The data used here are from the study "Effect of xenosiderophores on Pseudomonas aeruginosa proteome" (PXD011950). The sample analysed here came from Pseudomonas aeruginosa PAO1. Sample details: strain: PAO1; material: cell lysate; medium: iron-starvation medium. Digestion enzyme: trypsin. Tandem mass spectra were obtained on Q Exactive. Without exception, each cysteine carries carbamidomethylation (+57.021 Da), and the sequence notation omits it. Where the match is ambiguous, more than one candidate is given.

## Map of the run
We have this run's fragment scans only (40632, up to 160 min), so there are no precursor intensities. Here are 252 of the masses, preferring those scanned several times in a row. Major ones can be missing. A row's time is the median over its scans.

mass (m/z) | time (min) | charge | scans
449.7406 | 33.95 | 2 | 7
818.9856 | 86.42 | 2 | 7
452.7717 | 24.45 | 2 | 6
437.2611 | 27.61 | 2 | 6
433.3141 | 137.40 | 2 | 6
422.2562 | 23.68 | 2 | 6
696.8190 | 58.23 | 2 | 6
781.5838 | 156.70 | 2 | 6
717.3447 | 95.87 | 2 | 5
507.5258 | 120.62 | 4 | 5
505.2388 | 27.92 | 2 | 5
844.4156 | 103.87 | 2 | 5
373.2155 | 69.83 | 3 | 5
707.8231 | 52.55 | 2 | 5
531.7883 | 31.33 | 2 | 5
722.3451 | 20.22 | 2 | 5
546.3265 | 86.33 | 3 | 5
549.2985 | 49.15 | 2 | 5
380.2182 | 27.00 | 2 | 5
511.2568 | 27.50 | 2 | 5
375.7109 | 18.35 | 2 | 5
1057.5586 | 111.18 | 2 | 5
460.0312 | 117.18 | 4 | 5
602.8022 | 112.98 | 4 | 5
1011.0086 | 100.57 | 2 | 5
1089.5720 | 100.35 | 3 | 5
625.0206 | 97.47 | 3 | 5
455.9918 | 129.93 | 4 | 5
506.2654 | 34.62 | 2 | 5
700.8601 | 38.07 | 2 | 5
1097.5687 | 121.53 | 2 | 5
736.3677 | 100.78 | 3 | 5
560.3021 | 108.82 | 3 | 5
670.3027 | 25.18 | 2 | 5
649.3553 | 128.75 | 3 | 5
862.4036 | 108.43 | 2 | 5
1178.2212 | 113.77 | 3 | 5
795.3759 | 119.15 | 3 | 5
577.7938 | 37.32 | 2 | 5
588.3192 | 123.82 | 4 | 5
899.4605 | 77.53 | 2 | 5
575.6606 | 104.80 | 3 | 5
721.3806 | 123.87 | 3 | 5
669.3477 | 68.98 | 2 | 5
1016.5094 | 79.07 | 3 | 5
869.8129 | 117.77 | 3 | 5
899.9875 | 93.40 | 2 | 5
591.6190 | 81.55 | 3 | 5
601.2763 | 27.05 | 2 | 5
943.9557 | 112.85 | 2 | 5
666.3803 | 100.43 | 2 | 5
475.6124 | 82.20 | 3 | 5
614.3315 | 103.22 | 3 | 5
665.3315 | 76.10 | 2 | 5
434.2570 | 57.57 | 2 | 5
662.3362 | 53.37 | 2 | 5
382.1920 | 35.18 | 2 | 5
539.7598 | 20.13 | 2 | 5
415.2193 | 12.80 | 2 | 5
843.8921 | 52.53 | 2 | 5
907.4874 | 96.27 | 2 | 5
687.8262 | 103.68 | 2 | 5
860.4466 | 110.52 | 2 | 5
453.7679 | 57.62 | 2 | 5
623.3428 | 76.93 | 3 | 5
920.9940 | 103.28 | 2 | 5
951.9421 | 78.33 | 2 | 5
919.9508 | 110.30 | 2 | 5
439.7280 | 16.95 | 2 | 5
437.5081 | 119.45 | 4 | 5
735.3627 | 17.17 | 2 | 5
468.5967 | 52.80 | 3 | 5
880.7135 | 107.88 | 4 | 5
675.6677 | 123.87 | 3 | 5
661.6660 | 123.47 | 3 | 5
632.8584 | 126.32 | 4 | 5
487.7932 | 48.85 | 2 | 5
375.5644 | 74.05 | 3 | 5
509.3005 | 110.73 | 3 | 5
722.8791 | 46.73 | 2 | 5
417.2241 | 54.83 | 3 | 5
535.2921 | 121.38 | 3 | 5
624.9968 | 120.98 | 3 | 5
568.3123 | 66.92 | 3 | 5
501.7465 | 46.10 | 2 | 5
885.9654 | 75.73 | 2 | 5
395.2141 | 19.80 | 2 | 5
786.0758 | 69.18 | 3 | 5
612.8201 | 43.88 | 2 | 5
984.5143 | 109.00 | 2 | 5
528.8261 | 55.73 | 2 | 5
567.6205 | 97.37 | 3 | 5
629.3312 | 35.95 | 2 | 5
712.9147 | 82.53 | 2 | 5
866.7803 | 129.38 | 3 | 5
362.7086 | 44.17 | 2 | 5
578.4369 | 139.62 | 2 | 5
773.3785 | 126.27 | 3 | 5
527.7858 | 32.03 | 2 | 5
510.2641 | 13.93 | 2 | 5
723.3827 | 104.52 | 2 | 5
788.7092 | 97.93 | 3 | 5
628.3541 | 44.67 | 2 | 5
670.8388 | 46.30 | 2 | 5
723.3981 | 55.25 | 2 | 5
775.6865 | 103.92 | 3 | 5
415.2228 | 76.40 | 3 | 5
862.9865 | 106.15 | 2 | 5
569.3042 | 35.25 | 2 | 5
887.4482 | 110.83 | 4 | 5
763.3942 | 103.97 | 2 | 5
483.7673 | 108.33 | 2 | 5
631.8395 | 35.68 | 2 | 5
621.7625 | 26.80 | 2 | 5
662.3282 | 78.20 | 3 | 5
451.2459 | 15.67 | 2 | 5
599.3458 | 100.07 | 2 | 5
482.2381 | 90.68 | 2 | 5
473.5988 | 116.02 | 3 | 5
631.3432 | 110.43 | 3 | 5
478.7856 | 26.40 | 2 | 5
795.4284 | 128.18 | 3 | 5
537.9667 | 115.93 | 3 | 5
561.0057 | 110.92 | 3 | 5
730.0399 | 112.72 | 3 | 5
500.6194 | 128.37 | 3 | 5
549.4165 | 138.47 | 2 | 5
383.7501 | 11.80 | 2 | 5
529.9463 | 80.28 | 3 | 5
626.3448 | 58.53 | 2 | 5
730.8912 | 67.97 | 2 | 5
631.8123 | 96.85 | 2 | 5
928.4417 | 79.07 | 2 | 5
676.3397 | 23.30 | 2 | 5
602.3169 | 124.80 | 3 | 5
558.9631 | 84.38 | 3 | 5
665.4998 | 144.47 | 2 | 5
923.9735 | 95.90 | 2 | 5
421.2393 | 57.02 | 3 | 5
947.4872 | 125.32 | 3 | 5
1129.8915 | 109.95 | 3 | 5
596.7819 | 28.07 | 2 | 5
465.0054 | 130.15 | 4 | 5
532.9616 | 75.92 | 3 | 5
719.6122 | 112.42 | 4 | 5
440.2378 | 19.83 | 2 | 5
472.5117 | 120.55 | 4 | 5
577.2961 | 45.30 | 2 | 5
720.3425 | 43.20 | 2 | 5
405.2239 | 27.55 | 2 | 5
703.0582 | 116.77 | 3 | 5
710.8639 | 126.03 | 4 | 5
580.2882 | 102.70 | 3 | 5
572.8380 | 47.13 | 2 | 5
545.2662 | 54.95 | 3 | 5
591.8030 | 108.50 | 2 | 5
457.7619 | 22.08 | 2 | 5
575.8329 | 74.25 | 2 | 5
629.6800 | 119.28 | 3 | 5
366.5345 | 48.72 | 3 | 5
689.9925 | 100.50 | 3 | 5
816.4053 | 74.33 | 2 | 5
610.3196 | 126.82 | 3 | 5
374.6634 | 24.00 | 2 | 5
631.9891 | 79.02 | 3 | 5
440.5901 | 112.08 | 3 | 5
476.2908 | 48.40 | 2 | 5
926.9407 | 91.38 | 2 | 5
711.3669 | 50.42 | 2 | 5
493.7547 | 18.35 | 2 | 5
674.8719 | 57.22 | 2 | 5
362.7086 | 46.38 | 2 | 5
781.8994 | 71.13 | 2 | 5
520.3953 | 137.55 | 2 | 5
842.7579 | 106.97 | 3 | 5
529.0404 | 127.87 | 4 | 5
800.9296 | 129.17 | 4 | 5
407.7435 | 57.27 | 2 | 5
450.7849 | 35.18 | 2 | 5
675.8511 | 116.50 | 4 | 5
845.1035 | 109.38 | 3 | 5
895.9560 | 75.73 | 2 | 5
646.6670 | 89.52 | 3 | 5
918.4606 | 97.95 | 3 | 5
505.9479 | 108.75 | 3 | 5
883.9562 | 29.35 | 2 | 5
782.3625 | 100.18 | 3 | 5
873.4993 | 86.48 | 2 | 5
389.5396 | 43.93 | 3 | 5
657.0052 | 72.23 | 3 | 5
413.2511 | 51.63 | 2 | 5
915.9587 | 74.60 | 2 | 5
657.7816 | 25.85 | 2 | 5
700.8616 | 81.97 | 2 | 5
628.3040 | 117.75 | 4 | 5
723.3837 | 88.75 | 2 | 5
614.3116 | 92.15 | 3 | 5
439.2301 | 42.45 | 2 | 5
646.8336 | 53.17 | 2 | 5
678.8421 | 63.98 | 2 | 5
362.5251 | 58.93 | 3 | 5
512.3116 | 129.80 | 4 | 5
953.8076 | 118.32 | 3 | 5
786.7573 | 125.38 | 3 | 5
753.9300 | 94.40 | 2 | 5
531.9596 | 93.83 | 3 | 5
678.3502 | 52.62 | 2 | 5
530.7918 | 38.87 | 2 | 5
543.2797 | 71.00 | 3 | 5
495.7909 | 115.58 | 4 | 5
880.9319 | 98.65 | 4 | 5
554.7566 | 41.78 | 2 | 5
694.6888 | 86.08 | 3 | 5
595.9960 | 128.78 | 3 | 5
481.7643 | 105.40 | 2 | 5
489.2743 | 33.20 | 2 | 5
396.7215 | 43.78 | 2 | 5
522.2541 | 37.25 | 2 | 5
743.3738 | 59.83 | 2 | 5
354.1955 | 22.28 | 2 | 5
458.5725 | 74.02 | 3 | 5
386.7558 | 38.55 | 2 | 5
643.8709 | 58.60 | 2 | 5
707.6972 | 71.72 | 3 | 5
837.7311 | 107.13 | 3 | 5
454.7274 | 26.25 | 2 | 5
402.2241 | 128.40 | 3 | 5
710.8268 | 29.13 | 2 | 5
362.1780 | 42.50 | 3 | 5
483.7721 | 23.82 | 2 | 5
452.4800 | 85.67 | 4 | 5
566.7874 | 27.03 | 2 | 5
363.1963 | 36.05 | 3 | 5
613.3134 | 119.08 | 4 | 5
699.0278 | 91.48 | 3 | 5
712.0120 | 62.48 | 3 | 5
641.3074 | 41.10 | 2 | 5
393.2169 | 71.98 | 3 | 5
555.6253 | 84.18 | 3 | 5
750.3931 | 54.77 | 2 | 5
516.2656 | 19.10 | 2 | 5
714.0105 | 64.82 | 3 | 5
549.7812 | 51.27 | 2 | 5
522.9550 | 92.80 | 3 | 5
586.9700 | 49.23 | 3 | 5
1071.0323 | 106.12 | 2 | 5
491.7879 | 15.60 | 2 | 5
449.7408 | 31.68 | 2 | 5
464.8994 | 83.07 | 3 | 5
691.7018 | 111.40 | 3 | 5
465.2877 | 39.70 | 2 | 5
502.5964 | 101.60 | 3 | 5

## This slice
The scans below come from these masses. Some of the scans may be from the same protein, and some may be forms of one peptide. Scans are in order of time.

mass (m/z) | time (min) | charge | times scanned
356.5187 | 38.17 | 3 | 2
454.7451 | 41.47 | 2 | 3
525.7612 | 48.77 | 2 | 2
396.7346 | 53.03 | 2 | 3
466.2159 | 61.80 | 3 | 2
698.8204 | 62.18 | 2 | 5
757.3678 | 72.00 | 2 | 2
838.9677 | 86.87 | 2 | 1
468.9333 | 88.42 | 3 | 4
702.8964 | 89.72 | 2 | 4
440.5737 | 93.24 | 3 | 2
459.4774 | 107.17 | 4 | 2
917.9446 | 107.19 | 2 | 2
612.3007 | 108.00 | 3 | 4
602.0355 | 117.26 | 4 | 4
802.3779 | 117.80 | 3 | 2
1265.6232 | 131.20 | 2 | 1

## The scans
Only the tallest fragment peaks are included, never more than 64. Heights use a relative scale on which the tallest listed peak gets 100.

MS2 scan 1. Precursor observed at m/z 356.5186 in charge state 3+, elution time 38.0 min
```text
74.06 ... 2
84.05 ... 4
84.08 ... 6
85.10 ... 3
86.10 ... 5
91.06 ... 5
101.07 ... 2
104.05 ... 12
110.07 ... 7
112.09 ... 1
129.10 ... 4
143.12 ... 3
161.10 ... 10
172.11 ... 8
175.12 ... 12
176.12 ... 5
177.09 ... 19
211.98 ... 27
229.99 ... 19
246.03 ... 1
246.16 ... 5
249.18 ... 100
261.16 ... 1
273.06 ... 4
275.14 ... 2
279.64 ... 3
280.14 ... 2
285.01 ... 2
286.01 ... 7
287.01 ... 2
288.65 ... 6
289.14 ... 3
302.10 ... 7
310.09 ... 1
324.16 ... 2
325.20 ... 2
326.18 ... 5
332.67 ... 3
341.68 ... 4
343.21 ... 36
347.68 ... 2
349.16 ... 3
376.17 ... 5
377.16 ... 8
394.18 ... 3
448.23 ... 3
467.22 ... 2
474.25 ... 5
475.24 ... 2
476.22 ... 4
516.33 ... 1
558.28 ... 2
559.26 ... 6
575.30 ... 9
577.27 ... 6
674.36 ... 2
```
Interpretation: QQHVTMPAR
Est. probability: 0.99
Protein: Glutamine synthetase (glnA, Q9HU65)
Ions assigned:
  175.12 y_1+
  246.16 y_2+
  343.21 y_3+
  172.11 y_3++
  474.25 y_4+
  575.30 y_5+
  674.36 y_6+
  394.18 b_3+
  325.20 y_3-H2O+
  326.18 y_3-NH3+
  279.64 y_5-NH3++
  376.17 b_3-H2O+
  377.16 b_3-NH3+
  475.24 b_4-H2O+
  476.22 b_4-NH3+
  577.27 b_5-NH3+
  288.65 b_5-H2O++
  289.14 b_5-NH3++
  101.07 a_1+
  74.06 immonium T
  84.05 immonium Q-NH3
  104.05 immonium M
  110.07 immonium H
  112.09 immonium R-NH3

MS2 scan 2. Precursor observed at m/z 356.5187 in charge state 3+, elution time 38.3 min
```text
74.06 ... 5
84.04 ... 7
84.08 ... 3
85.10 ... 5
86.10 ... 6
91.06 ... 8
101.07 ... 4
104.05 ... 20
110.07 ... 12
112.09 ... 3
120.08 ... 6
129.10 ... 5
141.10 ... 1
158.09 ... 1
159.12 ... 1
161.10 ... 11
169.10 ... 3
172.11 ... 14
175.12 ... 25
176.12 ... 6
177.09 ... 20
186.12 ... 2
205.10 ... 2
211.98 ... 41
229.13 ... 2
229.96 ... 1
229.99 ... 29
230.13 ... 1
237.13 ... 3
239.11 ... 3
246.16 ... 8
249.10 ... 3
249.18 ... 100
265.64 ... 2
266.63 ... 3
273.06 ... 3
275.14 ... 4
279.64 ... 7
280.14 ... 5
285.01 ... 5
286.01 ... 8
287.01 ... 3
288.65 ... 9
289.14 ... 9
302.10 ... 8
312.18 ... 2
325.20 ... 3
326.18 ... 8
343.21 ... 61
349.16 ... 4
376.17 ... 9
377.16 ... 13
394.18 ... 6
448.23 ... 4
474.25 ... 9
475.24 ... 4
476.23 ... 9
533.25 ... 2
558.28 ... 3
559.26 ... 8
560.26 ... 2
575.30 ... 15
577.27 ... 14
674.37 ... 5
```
The same precursor as scan 1 and at about the same time. The peaks in common include scan 1's b_3+, y_1+, y_2+, y_3+, y_3++, y_4+, y_5+ and y_6+.
Interpretation: QQHVTMPAR
Est. probability: 0.99
Protein: Glutamine synthetase (glnA, Q9HU65)
Ions assigned:
  175.12 y_1+
  246.16 y_2+
  343.21 y_3+
  172.11 y_3++
  474.25 y_4+
  575.30 y_5+
  674.37 y_6+
  394.18 b_3+
  158.09 y_1-NH3+
  325.20 y_3-H2O+
  326.18 y_3-NH3+
  239.11 b_2-H2O+
  376.17 b_3-H2O+
  377.16 b_3-NH3+
  475.24 b_4-H2O+
  476.23 b_4-NH3+
  577.27 b_5-NH3+
  288.65 b_5-H2O++
  289.14 b_5-NH3++
  101.07 a_1+
  229.13 a_2+
  141.10 internal-PA-CO
  169.10 internal-PA
  237.13 internal-HV
  74.06 immonium T
  84.04 immonium Q-NH3
  104.05 immonium M
  110.07 immonium H
  112.09 immonium R-NH3

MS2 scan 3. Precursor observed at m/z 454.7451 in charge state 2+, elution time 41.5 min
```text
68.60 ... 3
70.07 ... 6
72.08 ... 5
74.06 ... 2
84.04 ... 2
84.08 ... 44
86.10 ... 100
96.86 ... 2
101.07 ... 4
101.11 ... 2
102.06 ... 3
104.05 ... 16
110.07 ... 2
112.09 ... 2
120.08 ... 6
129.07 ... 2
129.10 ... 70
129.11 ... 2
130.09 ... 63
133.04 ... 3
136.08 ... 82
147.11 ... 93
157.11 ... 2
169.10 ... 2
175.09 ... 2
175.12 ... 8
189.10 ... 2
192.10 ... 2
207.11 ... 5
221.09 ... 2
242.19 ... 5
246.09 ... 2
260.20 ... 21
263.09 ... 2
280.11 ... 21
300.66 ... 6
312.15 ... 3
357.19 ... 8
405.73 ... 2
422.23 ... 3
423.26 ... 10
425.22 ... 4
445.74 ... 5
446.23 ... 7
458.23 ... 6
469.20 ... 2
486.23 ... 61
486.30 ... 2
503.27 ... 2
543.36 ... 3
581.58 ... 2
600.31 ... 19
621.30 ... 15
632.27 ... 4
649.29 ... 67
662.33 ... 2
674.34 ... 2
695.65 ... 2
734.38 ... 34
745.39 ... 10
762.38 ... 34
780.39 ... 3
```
Interpretation: RAEEYLK
Est. probability: 0.99
Protein: Glutamine synthetase (glnA, Q9HU65)
Ions assigned:
  147.11 y_1+
  260.20 y_2+
  423.26 y_3+
  357.19 b_3+
  486.23 b_4+
  649.29 b_5+
  762.38 b_6+
  129.10 y_1-H2O+
  130.09 y_1-NH3+
  242.19 y_2-H2O+
  469.20 b_4-NH3+
  632.27 b_5-NH3+
  129.11 a_1+
  458.23 a_4+
  621.30 a_5+
  734.38 a_6+
  445.74 prec-H2O++
  446.23 prec-NH3++
  84.04 immonium E-H2O
  84.08 immonium K-NH3
  86.10 immonium L/I
  101.11 immonium K
  102.06 immonium E
  112.09 immonium R-NH3
  136.08 immonium Y

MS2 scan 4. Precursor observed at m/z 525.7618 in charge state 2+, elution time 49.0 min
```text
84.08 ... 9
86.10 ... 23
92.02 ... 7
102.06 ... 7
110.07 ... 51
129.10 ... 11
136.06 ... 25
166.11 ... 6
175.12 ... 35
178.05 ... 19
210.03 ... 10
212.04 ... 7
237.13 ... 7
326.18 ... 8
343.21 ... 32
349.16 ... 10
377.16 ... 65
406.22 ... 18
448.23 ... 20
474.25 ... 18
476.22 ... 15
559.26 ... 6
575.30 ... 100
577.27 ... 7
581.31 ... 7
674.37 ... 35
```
Compared with scan 1, this peptide measures about 17.02 Da lighter. The peaks in common include scan 1's y_1+, y_3+, y_4+, y_5+ and y_6+. Shifted by that mass: scan 1's b_3+ to 377.16.
Interpretation: [Gln->pyro-Glu]-QQHVTMPAR
Est. probability: 0.99
Protein: Glutamine synthetase (glnA, Q9HU65)
Ions assigned:
  175.12 y_1+
  343.21 y_3+
  474.25 y_4+
  575.30 y_5+
  674.37 y_6+
  406.22 y_7++
  377.16 b_3+
  476.22 b_4+
  577.27 b_5+
  326.18 y_3-NH3+
  559.26 b_5-H2O+
  349.16 a_3+
  448.23 a_4+
  237.13 internal-HV
  110.07 immonium H

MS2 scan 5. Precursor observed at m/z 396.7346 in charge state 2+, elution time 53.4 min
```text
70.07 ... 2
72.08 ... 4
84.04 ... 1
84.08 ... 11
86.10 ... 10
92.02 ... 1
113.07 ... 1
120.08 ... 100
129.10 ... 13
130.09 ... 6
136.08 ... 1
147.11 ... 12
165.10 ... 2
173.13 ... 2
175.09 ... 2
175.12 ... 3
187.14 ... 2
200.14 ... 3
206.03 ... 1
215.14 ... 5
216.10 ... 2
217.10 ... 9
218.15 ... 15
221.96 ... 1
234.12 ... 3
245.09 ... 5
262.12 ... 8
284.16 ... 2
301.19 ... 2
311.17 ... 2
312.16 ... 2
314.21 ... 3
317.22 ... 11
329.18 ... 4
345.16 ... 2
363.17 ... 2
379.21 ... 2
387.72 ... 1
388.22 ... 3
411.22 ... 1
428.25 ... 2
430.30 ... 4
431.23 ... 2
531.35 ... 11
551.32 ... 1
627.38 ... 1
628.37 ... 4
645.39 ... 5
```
Interpretation: FNTLVAK
Est. probability: 0.99
Protein: Glutamine synthetase (glnA, Q9HU65)
Ions assigned:
  147.11 y_1+
  218.15 y_2+
  317.22 y_3+
  430.30 y_4+
  531.35 y_5+
  645.39 y_6+
  262.12 b_2+
  363.17 b_3+
  129.10 y_1-H2O+
  130.09 y_1-NH3+
  200.14 y_2-H2O+
  627.38 y_6-H2O+
  628.37 y_6-NH3+
  245.09 b_2-NH3+
  345.16 b_3-H2O+
  234.12 a_2+
  388.22 prec-NH3++
  187.14 internal-TL-CO
  215.14 internal-TL
  216.10 internal-NT
  311.17 internal-NTL-H2O
  314.21 internal-TLV
  329.18 internal-NTL
  428.25 internal-NTLV
  72.08 immonium V
  84.08 immonium K-NH3
  86.10 immonium L/I
  120.08 immonium F

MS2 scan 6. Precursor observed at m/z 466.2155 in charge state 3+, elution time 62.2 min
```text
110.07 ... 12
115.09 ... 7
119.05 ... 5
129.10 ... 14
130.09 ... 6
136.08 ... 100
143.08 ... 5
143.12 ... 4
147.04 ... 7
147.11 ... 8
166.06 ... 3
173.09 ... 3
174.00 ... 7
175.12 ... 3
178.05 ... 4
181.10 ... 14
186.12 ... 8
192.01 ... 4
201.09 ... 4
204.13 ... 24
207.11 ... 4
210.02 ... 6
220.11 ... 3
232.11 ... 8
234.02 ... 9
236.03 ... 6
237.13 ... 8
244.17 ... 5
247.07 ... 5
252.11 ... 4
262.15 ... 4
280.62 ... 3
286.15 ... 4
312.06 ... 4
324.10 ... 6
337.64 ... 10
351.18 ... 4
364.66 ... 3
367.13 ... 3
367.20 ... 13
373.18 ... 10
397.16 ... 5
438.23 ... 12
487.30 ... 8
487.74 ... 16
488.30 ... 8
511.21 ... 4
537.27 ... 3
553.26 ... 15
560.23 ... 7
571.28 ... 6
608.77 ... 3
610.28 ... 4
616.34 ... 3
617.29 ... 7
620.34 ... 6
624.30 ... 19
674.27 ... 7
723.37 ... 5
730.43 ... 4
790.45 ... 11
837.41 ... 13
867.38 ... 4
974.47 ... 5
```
Interpretation: YCVHNVADAYGK
Est. probability: 0.99
Protein: Glutamine synthetase (glnA, Q9HU65)
Ions assigned:
  147.11 y_1+
  204.13 y_2+
  367.20 y_3+
  438.23 y_4+
  553.26 y_5+
  624.30 y_6+
  723.37 y_7+
  837.41 y_8+
  974.47 y_9+
  487.74 y_9++
  537.27 y_10++
  617.29 y_11++
  324.10 b_2+
  560.23 b_4+
  280.62 b_4++
  674.27 b_5+
  337.64 b_5++
  129.10 y_1-H2O+
  130.09 y_1-NH3+
  186.12 y_2-H2O+
  608.77 y_11-NH3++
  237.13 internal-VH
  252.11 internal-HN
  351.18 internal-VHN
  397.16 internal-CVH
  511.21 internal-CVHN
  110.07 immonium H
  136.08 immonium Y

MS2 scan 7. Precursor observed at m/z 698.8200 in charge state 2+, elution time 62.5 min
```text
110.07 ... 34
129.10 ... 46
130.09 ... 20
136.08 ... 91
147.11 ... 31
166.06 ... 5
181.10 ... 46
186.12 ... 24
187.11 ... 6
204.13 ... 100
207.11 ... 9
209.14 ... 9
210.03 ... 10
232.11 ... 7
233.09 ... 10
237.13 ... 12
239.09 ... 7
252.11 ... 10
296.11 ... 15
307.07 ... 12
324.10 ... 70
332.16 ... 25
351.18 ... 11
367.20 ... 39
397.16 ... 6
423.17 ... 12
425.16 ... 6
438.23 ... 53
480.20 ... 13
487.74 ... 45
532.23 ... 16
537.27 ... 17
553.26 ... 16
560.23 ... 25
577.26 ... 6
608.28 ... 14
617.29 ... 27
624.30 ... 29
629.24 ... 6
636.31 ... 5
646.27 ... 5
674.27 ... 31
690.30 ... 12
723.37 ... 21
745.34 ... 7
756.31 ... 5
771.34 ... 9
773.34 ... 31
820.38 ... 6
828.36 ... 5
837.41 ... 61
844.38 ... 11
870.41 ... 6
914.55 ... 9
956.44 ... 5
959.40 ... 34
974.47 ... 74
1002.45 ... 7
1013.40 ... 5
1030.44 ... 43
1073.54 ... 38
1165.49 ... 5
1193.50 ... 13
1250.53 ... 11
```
The same neutral mass as scan 6, at another charge and at about the same time. Recurring here: that scan's y_5+, y_6+, y_7+, y_8+, y_9+, y_9++, y_10++ and y_11++.
Interpretation: YCVHNVADAYGK
Est. probability: 0.99
Protein: Glutamine synthetase (glnA, Q9HU65)
Ions assigned:
  147.11 y_1+
  204.13 y_2+
  367.20 y_3+
  438.23 y_4+
  553.26 y_5+
  624.30 y_6+
  723.37 y_7+
  837.41 y_8+
  974.47 y_9+
  487.74 y_9++
  1073.54 y_10+
  537.27 y_10++
  617.29 y_11++
  324.10 b_2+
  423.17 b_3+
  560.23 b_4+
  674.27 b_5+
  773.34 b_6+
  844.38 b_7+
  959.40 b_8+
  480.20 b_8++
  1030.44 b_9+
  1193.50 b_10+
  1250.53 b_11+
  129.10 y_1-H2O+
  130.09 y_1-NH3+
  186.12 y_2-H2O+
  187.11 y_2-NH3+
  820.38 y_8-NH3+
  608.28 y_11-H2O++
  756.31 b_6-NH3+
  296.11 a_2+
  532.23 a_4+
  646.27 a_5+
  1002.45 a_9+
  690.30 prec-NH3++
  209.14 internal-VH-CO
  237.13 internal-VH
  252.11 internal-HN
  351.18 internal-VHN
  397.16 internal-CVH
  110.07 immonium H
  136.08 immonium Y

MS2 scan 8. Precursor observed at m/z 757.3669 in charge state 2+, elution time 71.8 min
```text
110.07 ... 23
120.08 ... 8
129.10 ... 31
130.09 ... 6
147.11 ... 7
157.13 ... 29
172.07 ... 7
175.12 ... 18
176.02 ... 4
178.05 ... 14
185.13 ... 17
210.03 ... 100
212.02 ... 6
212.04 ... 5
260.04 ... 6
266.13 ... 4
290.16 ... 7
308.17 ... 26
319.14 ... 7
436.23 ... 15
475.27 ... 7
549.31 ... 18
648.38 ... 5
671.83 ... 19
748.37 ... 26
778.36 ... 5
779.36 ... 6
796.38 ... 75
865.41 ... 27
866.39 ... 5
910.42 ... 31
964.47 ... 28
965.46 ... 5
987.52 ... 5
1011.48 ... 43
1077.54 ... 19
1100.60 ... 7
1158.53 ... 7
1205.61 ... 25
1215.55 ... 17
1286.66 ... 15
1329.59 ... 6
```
Interpretation: ALNGFTNPSTNSYK
Est. probability: 0.99
Protein: Glutamine synthetase (glnA, Q9HU65)
Ions assigned:
  147.11 y_1+
  796.38 y_7+
  910.42 y_8+
  1011.48 y_9+
  1158.53 y_10+
  1215.55 y_11+
  1329.59 y_12+
  185.13 b_2+
  129.10 y_1-H2O+
  130.09 y_1-NH3+
  778.36 y_7-H2O+
  779.36 y_7-NH3+
  157.13 a_2+
  748.37 prec-H2O++
  319.14 internal-NGF
  120.08 immonium F

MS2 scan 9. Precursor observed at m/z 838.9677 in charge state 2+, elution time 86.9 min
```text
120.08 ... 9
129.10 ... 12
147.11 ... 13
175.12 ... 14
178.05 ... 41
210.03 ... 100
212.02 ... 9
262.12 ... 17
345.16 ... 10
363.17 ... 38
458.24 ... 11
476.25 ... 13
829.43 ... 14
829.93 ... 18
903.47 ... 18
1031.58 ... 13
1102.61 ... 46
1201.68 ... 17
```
Compared with scan 5, this peptide measures about 884.47 Da heavier. Shared peaks include that scan's b_2+, b_3+ and y_1+. Moved by the same mass: that scan's y_2+ to 1102.61 (y_10+ here), y_3+ to 1201.68 (y_11+ here).
Interpretation: FNTLVAKADEVQTLK
Est. probability: 0.99
Protein: Glutamine synthetase (glnA, Q9HU65)
Ions assigned:
  147.11 y_1+
  903.47 y_8+
  1031.58 y_9+
  1102.61 y_10+
  1201.68 y_11+
  262.12 b_2+
  363.17 b_3+
  476.25 b_4+
  129.10 y_1-H2O+
  345.16 b_3-H2O+
  458.24 b_4-H2O+
  120.08 immonium F

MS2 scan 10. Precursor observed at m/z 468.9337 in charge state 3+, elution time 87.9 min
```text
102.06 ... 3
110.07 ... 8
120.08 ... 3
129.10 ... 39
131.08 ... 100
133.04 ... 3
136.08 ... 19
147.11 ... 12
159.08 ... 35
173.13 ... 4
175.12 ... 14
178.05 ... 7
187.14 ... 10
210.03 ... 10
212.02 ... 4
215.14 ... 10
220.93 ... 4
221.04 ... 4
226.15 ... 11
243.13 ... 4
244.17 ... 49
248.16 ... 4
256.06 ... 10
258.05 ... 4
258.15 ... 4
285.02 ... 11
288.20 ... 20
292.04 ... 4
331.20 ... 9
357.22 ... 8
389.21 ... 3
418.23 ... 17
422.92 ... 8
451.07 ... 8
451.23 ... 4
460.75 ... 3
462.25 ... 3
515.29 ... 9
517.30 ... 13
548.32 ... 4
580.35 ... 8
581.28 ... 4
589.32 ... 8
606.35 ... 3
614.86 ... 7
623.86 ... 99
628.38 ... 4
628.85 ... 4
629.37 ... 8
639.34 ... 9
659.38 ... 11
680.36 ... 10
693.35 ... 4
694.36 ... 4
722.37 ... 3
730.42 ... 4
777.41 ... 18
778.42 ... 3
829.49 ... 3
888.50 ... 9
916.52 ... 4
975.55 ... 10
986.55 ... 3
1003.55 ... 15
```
Interpretation: SASIRIPYVSSPK
Est. probability: 0.99
Protein: Glutamine synthetase (glnA, Q9HU65)
Ions assigned:
  147.11 y_1+
  244.17 y_2+
  331.20 y_3+
  418.23 y_4+
  517.30 y_5+
  680.36 y_6+
  777.41 y_7+
  389.21 y_7++
  580.35 y_10++
  623.86 y_11++
  659.38 y_12++
  159.08 b_2+
  515.29 b_5+
  258.15 b_5++
  628.38 b_6+
  888.50 b_8+
  129.10 y_1-H2O+
  226.15 y_2-H2O+
  614.86 y_11-H2O++
  131.08 a_2+
  357.22 internal-SIR
  136.08 immonium Y

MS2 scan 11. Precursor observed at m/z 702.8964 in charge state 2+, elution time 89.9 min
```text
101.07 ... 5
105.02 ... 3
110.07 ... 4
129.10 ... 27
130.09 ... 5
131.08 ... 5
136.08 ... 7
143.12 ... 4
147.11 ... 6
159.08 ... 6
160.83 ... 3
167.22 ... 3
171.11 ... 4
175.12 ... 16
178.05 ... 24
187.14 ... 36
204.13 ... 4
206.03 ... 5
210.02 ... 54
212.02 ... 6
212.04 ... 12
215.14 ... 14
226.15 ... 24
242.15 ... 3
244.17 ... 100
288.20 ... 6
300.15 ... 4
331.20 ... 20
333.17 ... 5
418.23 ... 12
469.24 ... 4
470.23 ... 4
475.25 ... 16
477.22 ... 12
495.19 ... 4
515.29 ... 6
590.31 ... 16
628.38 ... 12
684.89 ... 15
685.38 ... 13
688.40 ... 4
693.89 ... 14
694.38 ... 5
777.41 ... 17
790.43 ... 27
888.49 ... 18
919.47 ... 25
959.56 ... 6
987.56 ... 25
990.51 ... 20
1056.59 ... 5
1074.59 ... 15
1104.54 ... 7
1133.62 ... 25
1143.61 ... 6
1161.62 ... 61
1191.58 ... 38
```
Same neutral mass as scan 10, at another charge, but 2 min later. Shared peaks include scan 10's b_5+, b_6+, b_8+, y_1+, y_2+, y_3+, y_4+ and y_7+.
Interpretation: SASIRIPYVSSPK
Est. probability: 0.99
Protein: Glutamine synthetase (glnA, Q9HU65)
Ions assigned:
  147.11 y_1+
  244.17 y_2+
  331.20 y_3+
  418.23 y_4+
  777.41 y_7+
  159.08 b_2+
  515.29 b_5+
  628.38 b_6+
  888.49 b_8+
  987.56 b_9+
  1074.59 b_10+
  1161.62 b_11+
  129.10 y_1-H2O+
  130.09 y_1-NH3+
  226.15 y_2-H2O+
  1056.59 b_10-H2O+
  1143.61 b_11-H2O+
  131.08 a_2+
  959.56 a_9+
  693.89 prec-H2O++
  694.38 prec-NH3++
  136.08 immonium Y
Apparently also in the isolation window: TLSNAESLLAACR (2+), giving y_1+ 175.12, b_2+ 215.14, y_4+ 477.22, y_5+ 590.31, y_7+ 790.43, y_8+ 919.47, y_9+ 990.51, y_10+ 1104.54, y_11+ 1191.58

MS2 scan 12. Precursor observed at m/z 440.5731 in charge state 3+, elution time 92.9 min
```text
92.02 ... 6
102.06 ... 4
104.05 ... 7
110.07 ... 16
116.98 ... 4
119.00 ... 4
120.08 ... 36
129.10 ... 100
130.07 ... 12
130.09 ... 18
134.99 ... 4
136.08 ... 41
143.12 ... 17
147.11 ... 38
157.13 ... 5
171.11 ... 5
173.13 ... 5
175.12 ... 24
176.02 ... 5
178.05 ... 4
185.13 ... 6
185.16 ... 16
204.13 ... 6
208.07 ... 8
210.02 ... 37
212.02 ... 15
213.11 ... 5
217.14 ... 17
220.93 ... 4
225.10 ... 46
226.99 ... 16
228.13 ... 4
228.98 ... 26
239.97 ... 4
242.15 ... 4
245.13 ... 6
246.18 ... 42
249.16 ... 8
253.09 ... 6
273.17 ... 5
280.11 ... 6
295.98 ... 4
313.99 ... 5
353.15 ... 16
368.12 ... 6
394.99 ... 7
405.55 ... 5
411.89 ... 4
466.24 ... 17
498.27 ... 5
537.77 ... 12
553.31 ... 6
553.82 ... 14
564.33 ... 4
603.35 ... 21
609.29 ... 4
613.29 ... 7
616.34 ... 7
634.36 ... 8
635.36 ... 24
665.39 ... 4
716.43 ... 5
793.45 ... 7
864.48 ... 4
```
Interpretation: SHQLIKDHDVK
Est. probability: 0.99
Protein: Glutamine synthetase (glnA, Q9HU65)
Ions assigned:
  147.11 y_1+
  246.18 y_2+
  498.27 y_4+
  613.29 y_5+
  225.10 b_2+
  353.15 b_3+
  466.24 b_4+
  537.77 b_9++
  129.10 y_1-H2O+
  130.09 y_1-NH3+
  368.12 internal-DHD
  110.07 immonium H

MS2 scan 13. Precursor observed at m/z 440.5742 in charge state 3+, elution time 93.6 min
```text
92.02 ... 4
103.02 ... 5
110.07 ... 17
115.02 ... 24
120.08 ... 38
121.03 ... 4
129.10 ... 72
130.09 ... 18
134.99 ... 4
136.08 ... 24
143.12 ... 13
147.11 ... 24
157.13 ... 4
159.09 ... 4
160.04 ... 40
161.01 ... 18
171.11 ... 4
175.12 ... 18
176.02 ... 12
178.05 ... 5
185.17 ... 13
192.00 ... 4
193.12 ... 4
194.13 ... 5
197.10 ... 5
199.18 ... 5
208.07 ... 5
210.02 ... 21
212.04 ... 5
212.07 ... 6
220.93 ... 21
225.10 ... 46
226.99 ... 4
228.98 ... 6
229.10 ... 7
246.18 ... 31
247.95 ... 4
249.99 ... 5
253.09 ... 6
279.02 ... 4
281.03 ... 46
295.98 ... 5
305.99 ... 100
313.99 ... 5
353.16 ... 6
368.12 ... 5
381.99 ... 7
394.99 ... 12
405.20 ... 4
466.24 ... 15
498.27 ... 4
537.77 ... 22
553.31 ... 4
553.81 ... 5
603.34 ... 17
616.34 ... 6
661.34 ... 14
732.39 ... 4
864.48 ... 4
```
Same precursor as scan 12. The peaks in common include that scan's b_2+, b_3+, b_4+, b_9++, y_1+, y_2+ and y_4+.
Interpretation: SHQLIKDHDVK
Est. probability: 0.99
Protein: Glutamine synthetase (glnA, Q9HU65)
Ions assigned:
  147.11 y_1+
  246.18 y_2+
  498.27 y_4+
  225.10 b_2+
  353.16 b_3+
  466.24 b_4+
  537.77 b_9++
  129.10 y_1-H2O+
  130.09 y_1-NH3+
  197.10 a_2+
  368.12 internal-DHD
  110.07 immonium H

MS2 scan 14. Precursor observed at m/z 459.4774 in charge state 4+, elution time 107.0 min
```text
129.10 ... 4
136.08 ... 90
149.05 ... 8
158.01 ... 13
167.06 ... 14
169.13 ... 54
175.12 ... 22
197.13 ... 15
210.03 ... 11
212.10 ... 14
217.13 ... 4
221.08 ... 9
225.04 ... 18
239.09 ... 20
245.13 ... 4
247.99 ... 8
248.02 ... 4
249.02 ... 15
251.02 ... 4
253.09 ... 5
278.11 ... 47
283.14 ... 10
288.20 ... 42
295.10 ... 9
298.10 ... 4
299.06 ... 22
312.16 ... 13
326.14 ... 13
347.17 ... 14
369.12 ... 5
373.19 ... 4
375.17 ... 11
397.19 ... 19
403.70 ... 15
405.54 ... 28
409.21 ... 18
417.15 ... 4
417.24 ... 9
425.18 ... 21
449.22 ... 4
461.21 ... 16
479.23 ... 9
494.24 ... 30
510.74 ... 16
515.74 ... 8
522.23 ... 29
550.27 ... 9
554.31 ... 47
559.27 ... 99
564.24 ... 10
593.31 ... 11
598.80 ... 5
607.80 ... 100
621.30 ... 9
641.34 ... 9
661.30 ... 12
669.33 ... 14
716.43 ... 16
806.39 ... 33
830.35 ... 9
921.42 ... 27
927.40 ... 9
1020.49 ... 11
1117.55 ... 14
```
Interpretation: GGYFPVPPVDHDHEIR
Est. probability: 0.99
Protein: Glutamine synthetase (glnA, Q9HU65)
Ions assigned:
  175.12 y_1+
  288.20 y_2+
  417.24 y_3+
  554.31 y_4+
  669.33 y_5+
  806.39 y_6+
  403.70 y_6++
  921.42 y_7+
  461.21 y_7++
  1020.49 y_8+
  510.74 y_8++
  1117.55 y_9+
  559.27 y_9++
  373.19 y_9+++
  607.80 y_10++
  405.54 y_10+++
  278.11 b_3+
  425.18 b_4+
  522.23 b_5+
  621.30 b_6+
  550.27 y_9-H2O++
  598.80 y_10-H2O++
  397.19 a_4+
  494.24 a_5+
  593.31 a_6+
  169.13 internal-PV-CO
  197.13 internal-PV
  217.13 internal-FP-CO
  245.13 internal-FP
  253.09 internal-DH
  312.16 internal-PVD
  409.21 internal-PPVD
  449.22 internal-PVDH
  564.24 internal-PVDHD
  661.30 internal-PPVDHD
  136.08 immonium Y

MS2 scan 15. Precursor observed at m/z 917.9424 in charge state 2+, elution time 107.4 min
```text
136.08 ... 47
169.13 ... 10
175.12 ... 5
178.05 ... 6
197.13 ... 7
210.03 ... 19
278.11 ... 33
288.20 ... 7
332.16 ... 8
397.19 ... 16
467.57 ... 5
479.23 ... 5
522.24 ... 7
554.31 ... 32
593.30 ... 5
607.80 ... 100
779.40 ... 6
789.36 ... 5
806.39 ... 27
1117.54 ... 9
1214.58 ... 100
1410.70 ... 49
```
The same neutral mass as scan 14, in a different charge state and at about the same time. Shared peaks include that scan's b_3+, b_5+, y_1+, y_2+, y_4+, y_6+, y_9+ and y_10++.
Interpretation: GGYFPVPPVDHDHEIR
Est. probability: 0.90
Protein: Glutamine synthetase (glnA, Q9HU65)
Ions assigned:
  175.12 y_1+
  288.20 y_2+
  554.31 y_4+
  806.39 y_6+
  1117.54 y_9+
  1214.58 y_10+
  607.80 y_10++
  1410.70 y_12+
  779.40 y_13++
  278.11 b_3+
  522.24 b_5+
  789.36 y_6-NH3+
  169.13 internal-PV-CO
  197.13 internal-PV
  136.08 immonium Y

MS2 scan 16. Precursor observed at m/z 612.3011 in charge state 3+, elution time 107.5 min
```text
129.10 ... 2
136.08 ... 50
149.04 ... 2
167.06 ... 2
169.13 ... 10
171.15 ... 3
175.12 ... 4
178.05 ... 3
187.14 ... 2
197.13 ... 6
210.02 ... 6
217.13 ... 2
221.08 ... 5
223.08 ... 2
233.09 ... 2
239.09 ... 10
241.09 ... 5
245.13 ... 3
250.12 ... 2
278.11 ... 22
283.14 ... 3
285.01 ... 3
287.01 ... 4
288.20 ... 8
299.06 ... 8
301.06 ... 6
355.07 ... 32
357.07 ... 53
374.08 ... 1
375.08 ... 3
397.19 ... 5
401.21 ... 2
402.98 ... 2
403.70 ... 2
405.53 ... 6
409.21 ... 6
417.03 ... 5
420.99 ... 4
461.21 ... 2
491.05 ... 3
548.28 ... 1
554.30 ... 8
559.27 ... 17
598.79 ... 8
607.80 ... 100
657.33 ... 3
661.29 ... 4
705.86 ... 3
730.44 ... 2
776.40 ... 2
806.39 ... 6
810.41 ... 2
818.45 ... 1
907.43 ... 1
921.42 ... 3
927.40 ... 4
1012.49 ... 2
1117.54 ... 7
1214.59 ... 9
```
Same neutral mass as scan 14, in a different charge state and at about the same time. Recurring here: that scan's y_4+, y_6+, y_6++, y_7+, y_7++, y_9+, y_9++ and y_10++.
Interpretation: GGYFPVPPVDHDHEIR
Est. probability: 0.99
Protein: Glutamine synthetase (glnA, Q9HU65)
Ions assigned:
  175.12 y_1+
  288.20 y_2+
  554.30 y_4+
  806.39 y_6+
  403.70 y_6++
  921.42 y_7+
  461.21 y_7++
  1117.54 y_9+
  559.27 y_9++
  1214.59 y_10+
  607.80 y_10++
  657.33 y_11++
  705.86 y_12++
  278.11 b_3+
  598.79 y_10-H2O++
  250.12 a_3+
  169.13 internal-PV-CO
  197.13 internal-PV
  217.13 internal-FP-CO
  245.13 internal-FP
  409.21 internal-PPVD
  661.29 internal-PPVDHD
  136.08 immonium Y

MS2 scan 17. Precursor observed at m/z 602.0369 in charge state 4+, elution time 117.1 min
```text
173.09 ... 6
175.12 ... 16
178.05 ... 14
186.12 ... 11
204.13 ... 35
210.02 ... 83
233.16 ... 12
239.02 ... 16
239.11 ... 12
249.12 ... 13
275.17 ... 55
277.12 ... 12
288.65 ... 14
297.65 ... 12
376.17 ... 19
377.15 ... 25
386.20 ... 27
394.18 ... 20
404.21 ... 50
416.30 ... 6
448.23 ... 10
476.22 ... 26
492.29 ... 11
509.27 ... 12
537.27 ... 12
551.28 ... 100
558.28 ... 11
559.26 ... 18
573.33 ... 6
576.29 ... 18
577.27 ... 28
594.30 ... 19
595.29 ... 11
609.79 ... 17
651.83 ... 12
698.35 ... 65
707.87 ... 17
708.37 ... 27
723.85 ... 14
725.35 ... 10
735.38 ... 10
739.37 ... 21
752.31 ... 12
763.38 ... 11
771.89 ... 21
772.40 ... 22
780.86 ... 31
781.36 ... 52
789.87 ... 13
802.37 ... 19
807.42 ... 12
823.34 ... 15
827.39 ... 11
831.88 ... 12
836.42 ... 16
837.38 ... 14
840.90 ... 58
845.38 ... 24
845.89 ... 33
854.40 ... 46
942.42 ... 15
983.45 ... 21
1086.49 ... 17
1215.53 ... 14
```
Interpretation: QQHVTMPARDALDDEFFEAGK
Est. probability: 0.99
Protein: Glutamine synthetase (glnA, Q9HU65)
Ions assigned:
  204.13 y_2+
  275.17 y_3+
  404.21 y_4+
  551.28 y_5+
  698.35 y_6+
  827.39 y_7+
  942.42 y_8+
  840.90 y_15++
  394.18 b_3+
  594.30 b_5+
  297.65 b_5++
  725.35 b_6+
  789.87 b_14++
  854.40 b_15++
  186.12 y_2-H2O+
  386.20 y_4-H2O+
  831.88 y_15-H2O++
  239.11 b_2-H2O+
  376.17 b_3-H2O+
  377.15 b_3-NH3+
  476.22 b_4-NH3+
  576.29 b_5-H2O+
  577.27 b_5-NH3+
  288.65 b_5-H2O++
  609.79 b_11-NH3++
  723.85 b_13-NH3++
  780.86 b_14-H2O++
  781.36 b_14-NH3++
  845.38 b_15-H2O++
  249.12 internal-EF-CO
  277.12 internal-EF
  845.89 b_15-H2O++ M+1

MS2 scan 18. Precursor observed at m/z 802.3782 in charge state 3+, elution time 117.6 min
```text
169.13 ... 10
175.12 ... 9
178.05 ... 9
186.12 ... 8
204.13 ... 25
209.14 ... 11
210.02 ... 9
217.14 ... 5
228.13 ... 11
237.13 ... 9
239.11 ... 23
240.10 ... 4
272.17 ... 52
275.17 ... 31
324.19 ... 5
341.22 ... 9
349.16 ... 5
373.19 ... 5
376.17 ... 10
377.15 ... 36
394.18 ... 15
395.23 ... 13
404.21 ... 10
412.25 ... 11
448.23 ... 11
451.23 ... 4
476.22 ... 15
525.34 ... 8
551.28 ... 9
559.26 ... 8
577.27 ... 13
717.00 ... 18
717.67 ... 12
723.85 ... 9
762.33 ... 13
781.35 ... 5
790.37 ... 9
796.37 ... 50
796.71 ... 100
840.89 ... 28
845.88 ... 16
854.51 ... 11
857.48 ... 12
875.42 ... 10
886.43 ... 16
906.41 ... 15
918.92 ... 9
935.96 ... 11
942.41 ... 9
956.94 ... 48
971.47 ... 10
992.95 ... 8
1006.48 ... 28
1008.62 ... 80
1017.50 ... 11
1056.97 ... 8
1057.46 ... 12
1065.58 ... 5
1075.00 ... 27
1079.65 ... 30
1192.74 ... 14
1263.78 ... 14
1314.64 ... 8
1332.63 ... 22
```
Same neutral mass as scan 17, at another charge. Shared peaks include that scan's b_3+, y_2+, y_3+, y_4+, y_5+, y_8+ and y_15++.
Interpretation: QQHVTMPARDALDDEFFEAGK
Est. probability: 0.99
Protein: Glutamine synthetase (glnA, Q9HU65)
Ions assigned:
  204.13 y_2+
  275.17 y_3+
  404.21 y_4+
  551.28 y_5+
  942.41 y_8+
  1057.46 y_9+
  840.89 y_15++
  906.41 y_16++
  956.94 y_17++
  1006.48 y_18++
  1075.00 y_19++
  717.00 y_19+++
  394.18 b_3+
  186.12 y_2-H2O+
  239.11 b_2-H2O+
  240.10 b_2-NH3+
  376.17 b_3-H2O+
  377.15 b_3-NH3+
  476.22 b_4-NH3+
  577.27 b_5-NH3+
  875.42 b_8-H2O+
  723.85 b_13-NH3++
  781.35 b_14-NH3++
  845.88 b_15-NH3++
  918.92 b_16-H2O++
  992.95 b_17-NH3++
  1056.97 b_18-H2O++
  796.37 prec-H2O+++
  796.71 prec-NH3+++
  209.14 internal-HV-CO
  237.13 internal-HV

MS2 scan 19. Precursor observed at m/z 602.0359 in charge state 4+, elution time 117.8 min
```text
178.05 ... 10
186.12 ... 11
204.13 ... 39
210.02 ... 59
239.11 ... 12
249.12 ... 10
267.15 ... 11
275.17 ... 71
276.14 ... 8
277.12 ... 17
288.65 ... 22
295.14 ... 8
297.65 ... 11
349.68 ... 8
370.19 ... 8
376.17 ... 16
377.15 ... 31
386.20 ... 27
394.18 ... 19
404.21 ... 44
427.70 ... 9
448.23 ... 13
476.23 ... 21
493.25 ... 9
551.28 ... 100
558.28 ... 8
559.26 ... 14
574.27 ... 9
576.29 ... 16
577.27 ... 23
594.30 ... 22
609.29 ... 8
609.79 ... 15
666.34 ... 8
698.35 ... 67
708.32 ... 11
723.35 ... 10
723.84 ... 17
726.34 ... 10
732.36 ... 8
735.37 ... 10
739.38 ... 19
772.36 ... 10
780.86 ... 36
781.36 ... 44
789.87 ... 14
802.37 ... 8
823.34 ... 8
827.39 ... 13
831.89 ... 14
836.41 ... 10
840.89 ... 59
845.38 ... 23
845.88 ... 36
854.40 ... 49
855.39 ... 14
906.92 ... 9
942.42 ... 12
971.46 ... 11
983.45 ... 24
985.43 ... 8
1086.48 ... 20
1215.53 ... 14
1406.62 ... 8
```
The same neutral mass as scan 18, in a different charge state and at about the same time. Shared peaks include that scan's b_3+, y_2+, y_3+, y_4+, y_5+, y_8+ and y_15++.
Interpretation: QQHVTMPARDALDDEFFEAGK
Est. probability: 0.99
Protein: Glutamine synthetase (glnA, Q9HU65)
Ions assigned:
  204.13 y_2+
  275.17 y_3+
  404.21 y_4+
  551.28 y_5+
  276.14 y_5++
  698.35 y_6+
  349.68 y_6++
  827.39 y_7+
  942.42 y_8+
  840.89 y_15++
  394.18 b_3+
  493.25 b_4+
  594.30 b_5+
  297.65 b_5++
  732.36 b_13++
  789.87 b_14++
  854.40 b_15++
  186.12 y_2-H2O+
  386.20 y_4-H2O+
  831.89 y_15-H2O++
  239.11 b_2-H2O+
  376.17 b_3-H2O+
  377.15 b_3-NH3+
  476.23 b_4-NH3+
  576.29 b_5-H2O+
  577.27 b_5-NH3+
  288.65 b_5-H2O++
  574.27 b_10-NH3++
  609.29 b_11-H2O++
  609.79 b_11-NH3++
  723.35 b_13-H2O++
  723.84 b_13-NH3++
  780.86 b_14-H2O++
  781.36 b_14-NH3++
  845.38 b_15-H2O++
  845.88 b_15-NH3++
  249.12 internal-EF-CO
  267.15 internal-FF-CO
  277.12 internal-EF
  295.14 internal-FF

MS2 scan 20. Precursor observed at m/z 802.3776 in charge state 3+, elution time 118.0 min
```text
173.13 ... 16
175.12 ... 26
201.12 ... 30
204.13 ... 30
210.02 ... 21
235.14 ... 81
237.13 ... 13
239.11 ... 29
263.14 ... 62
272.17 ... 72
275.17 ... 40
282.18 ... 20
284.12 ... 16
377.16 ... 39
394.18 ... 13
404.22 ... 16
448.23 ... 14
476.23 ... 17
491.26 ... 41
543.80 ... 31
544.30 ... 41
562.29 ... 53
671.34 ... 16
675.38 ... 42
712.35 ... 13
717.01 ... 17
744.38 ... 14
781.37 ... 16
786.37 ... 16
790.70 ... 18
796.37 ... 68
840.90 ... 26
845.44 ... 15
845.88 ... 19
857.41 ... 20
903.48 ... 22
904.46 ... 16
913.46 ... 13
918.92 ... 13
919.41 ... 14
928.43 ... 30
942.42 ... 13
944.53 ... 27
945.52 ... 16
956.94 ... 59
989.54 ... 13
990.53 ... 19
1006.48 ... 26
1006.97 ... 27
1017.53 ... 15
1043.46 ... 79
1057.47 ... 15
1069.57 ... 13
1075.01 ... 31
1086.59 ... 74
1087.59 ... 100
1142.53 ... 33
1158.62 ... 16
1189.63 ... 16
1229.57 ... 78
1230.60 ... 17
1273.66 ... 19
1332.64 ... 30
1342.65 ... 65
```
Same precursor as scan 18 and at about the same time. The peaks in common include scan 18's y_3+, y_4+, y_8+, y_15++, y_17++, y_18++, y_19++ and y_19+++.
Interpretation: QQHVTMPARDALDDEFFEAGK
Est. probability: 0.90
Protein: Glutamine synthetase (glnA, Q9HU65)
Ions assigned:
  204.13 y_2+
  275.17 y_3+
  404.22 y_4+
  942.42 y_8+
  840.90 y_15++
  956.94 y_17++
  1006.48 y_18++
  1075.01 y_19++
  717.01 y_19+++
  394.18 b_3+
  239.11 b_2-H2O+
  377.16 b_3-NH3+
  476.23 b_4-NH3+
  781.37 b_14-NH3++
  845.88 b_15-NH3++
  918.92 b_16-H2O++
  919.41 b_16-NH3++
  796.37 prec-H2O+++

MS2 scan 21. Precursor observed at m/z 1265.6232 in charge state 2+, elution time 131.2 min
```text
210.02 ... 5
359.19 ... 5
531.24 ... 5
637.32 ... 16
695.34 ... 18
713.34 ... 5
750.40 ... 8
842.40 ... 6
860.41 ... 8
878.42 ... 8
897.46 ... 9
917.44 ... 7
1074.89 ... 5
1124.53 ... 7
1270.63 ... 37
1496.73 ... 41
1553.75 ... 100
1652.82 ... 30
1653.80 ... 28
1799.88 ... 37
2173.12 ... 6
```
Interpretation: STGIGDTVFVGPEPEFFIFDEVK
Est. probability: 0.90
Protein: Glutamine synthetase (glnA, Q9HU65)
Ions assigned:
  637.32 y_5+
  750.40 y_6+
  897.46 y_7+
  1270.63 y_10+
  1496.73 y_12+
  1553.75 y_13+
  1652.82 y_14+
  1799.88 y_15+
  359.19 b_4+
  531.24 b_6+
  878.42 b_9+
  713.34 b_8-H2O+
  860.41 b_9-H2O+

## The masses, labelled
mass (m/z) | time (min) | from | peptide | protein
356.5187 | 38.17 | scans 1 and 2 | QQHVTMPAR | glnA
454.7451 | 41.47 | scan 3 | RAEEYLK | glnA
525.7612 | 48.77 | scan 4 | [Gln->pyro-Glu]-QQHVTMPAR | glnA
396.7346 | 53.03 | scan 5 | FNTLVAK | glnA
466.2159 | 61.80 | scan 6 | YCVHNVADAYGK | glnA
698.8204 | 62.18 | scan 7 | YCVHNVADAYGK | glnA
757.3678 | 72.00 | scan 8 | ALNGFTNPSTNSYK | glnA
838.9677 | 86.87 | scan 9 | FNTLVAKADEVQTLK | glnA
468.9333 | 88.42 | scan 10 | SASIRIPYVSSPK | glnA
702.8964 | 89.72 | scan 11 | SASIRIPYVSSPK | glnA
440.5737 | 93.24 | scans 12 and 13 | SHQLIKDHDVK | glnA
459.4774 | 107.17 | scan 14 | GGYFPVPPVDHDHEIR | glnA
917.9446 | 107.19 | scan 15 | GGYFPVPPVDHDHEIR | glnA
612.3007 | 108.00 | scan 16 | GGYFPVPPVDHDHEIR | glnA
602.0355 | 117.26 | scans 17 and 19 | QQHVTMPARDALDDEFFEAGK | glnA
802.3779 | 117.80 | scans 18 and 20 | QQHVTMPARDALDDEFFEAGK | glnA
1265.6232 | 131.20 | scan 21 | STGIGDTVFVGPEPEFFIFDEVK | glnA

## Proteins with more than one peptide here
- Scans 1, 2, 3, 4, 5, 6, 7, 8, 9, 10, 11, 12, 13, 14, 15, 16, 17, 18, 19, 20 and 21: 11 peptides of Glutamine synthetase (glnA, Q9HU65). These scans cover residues 5-15, 28-48, 111-140, 178-193, 226-252, 308-321 and 341-353 of its 469 residues.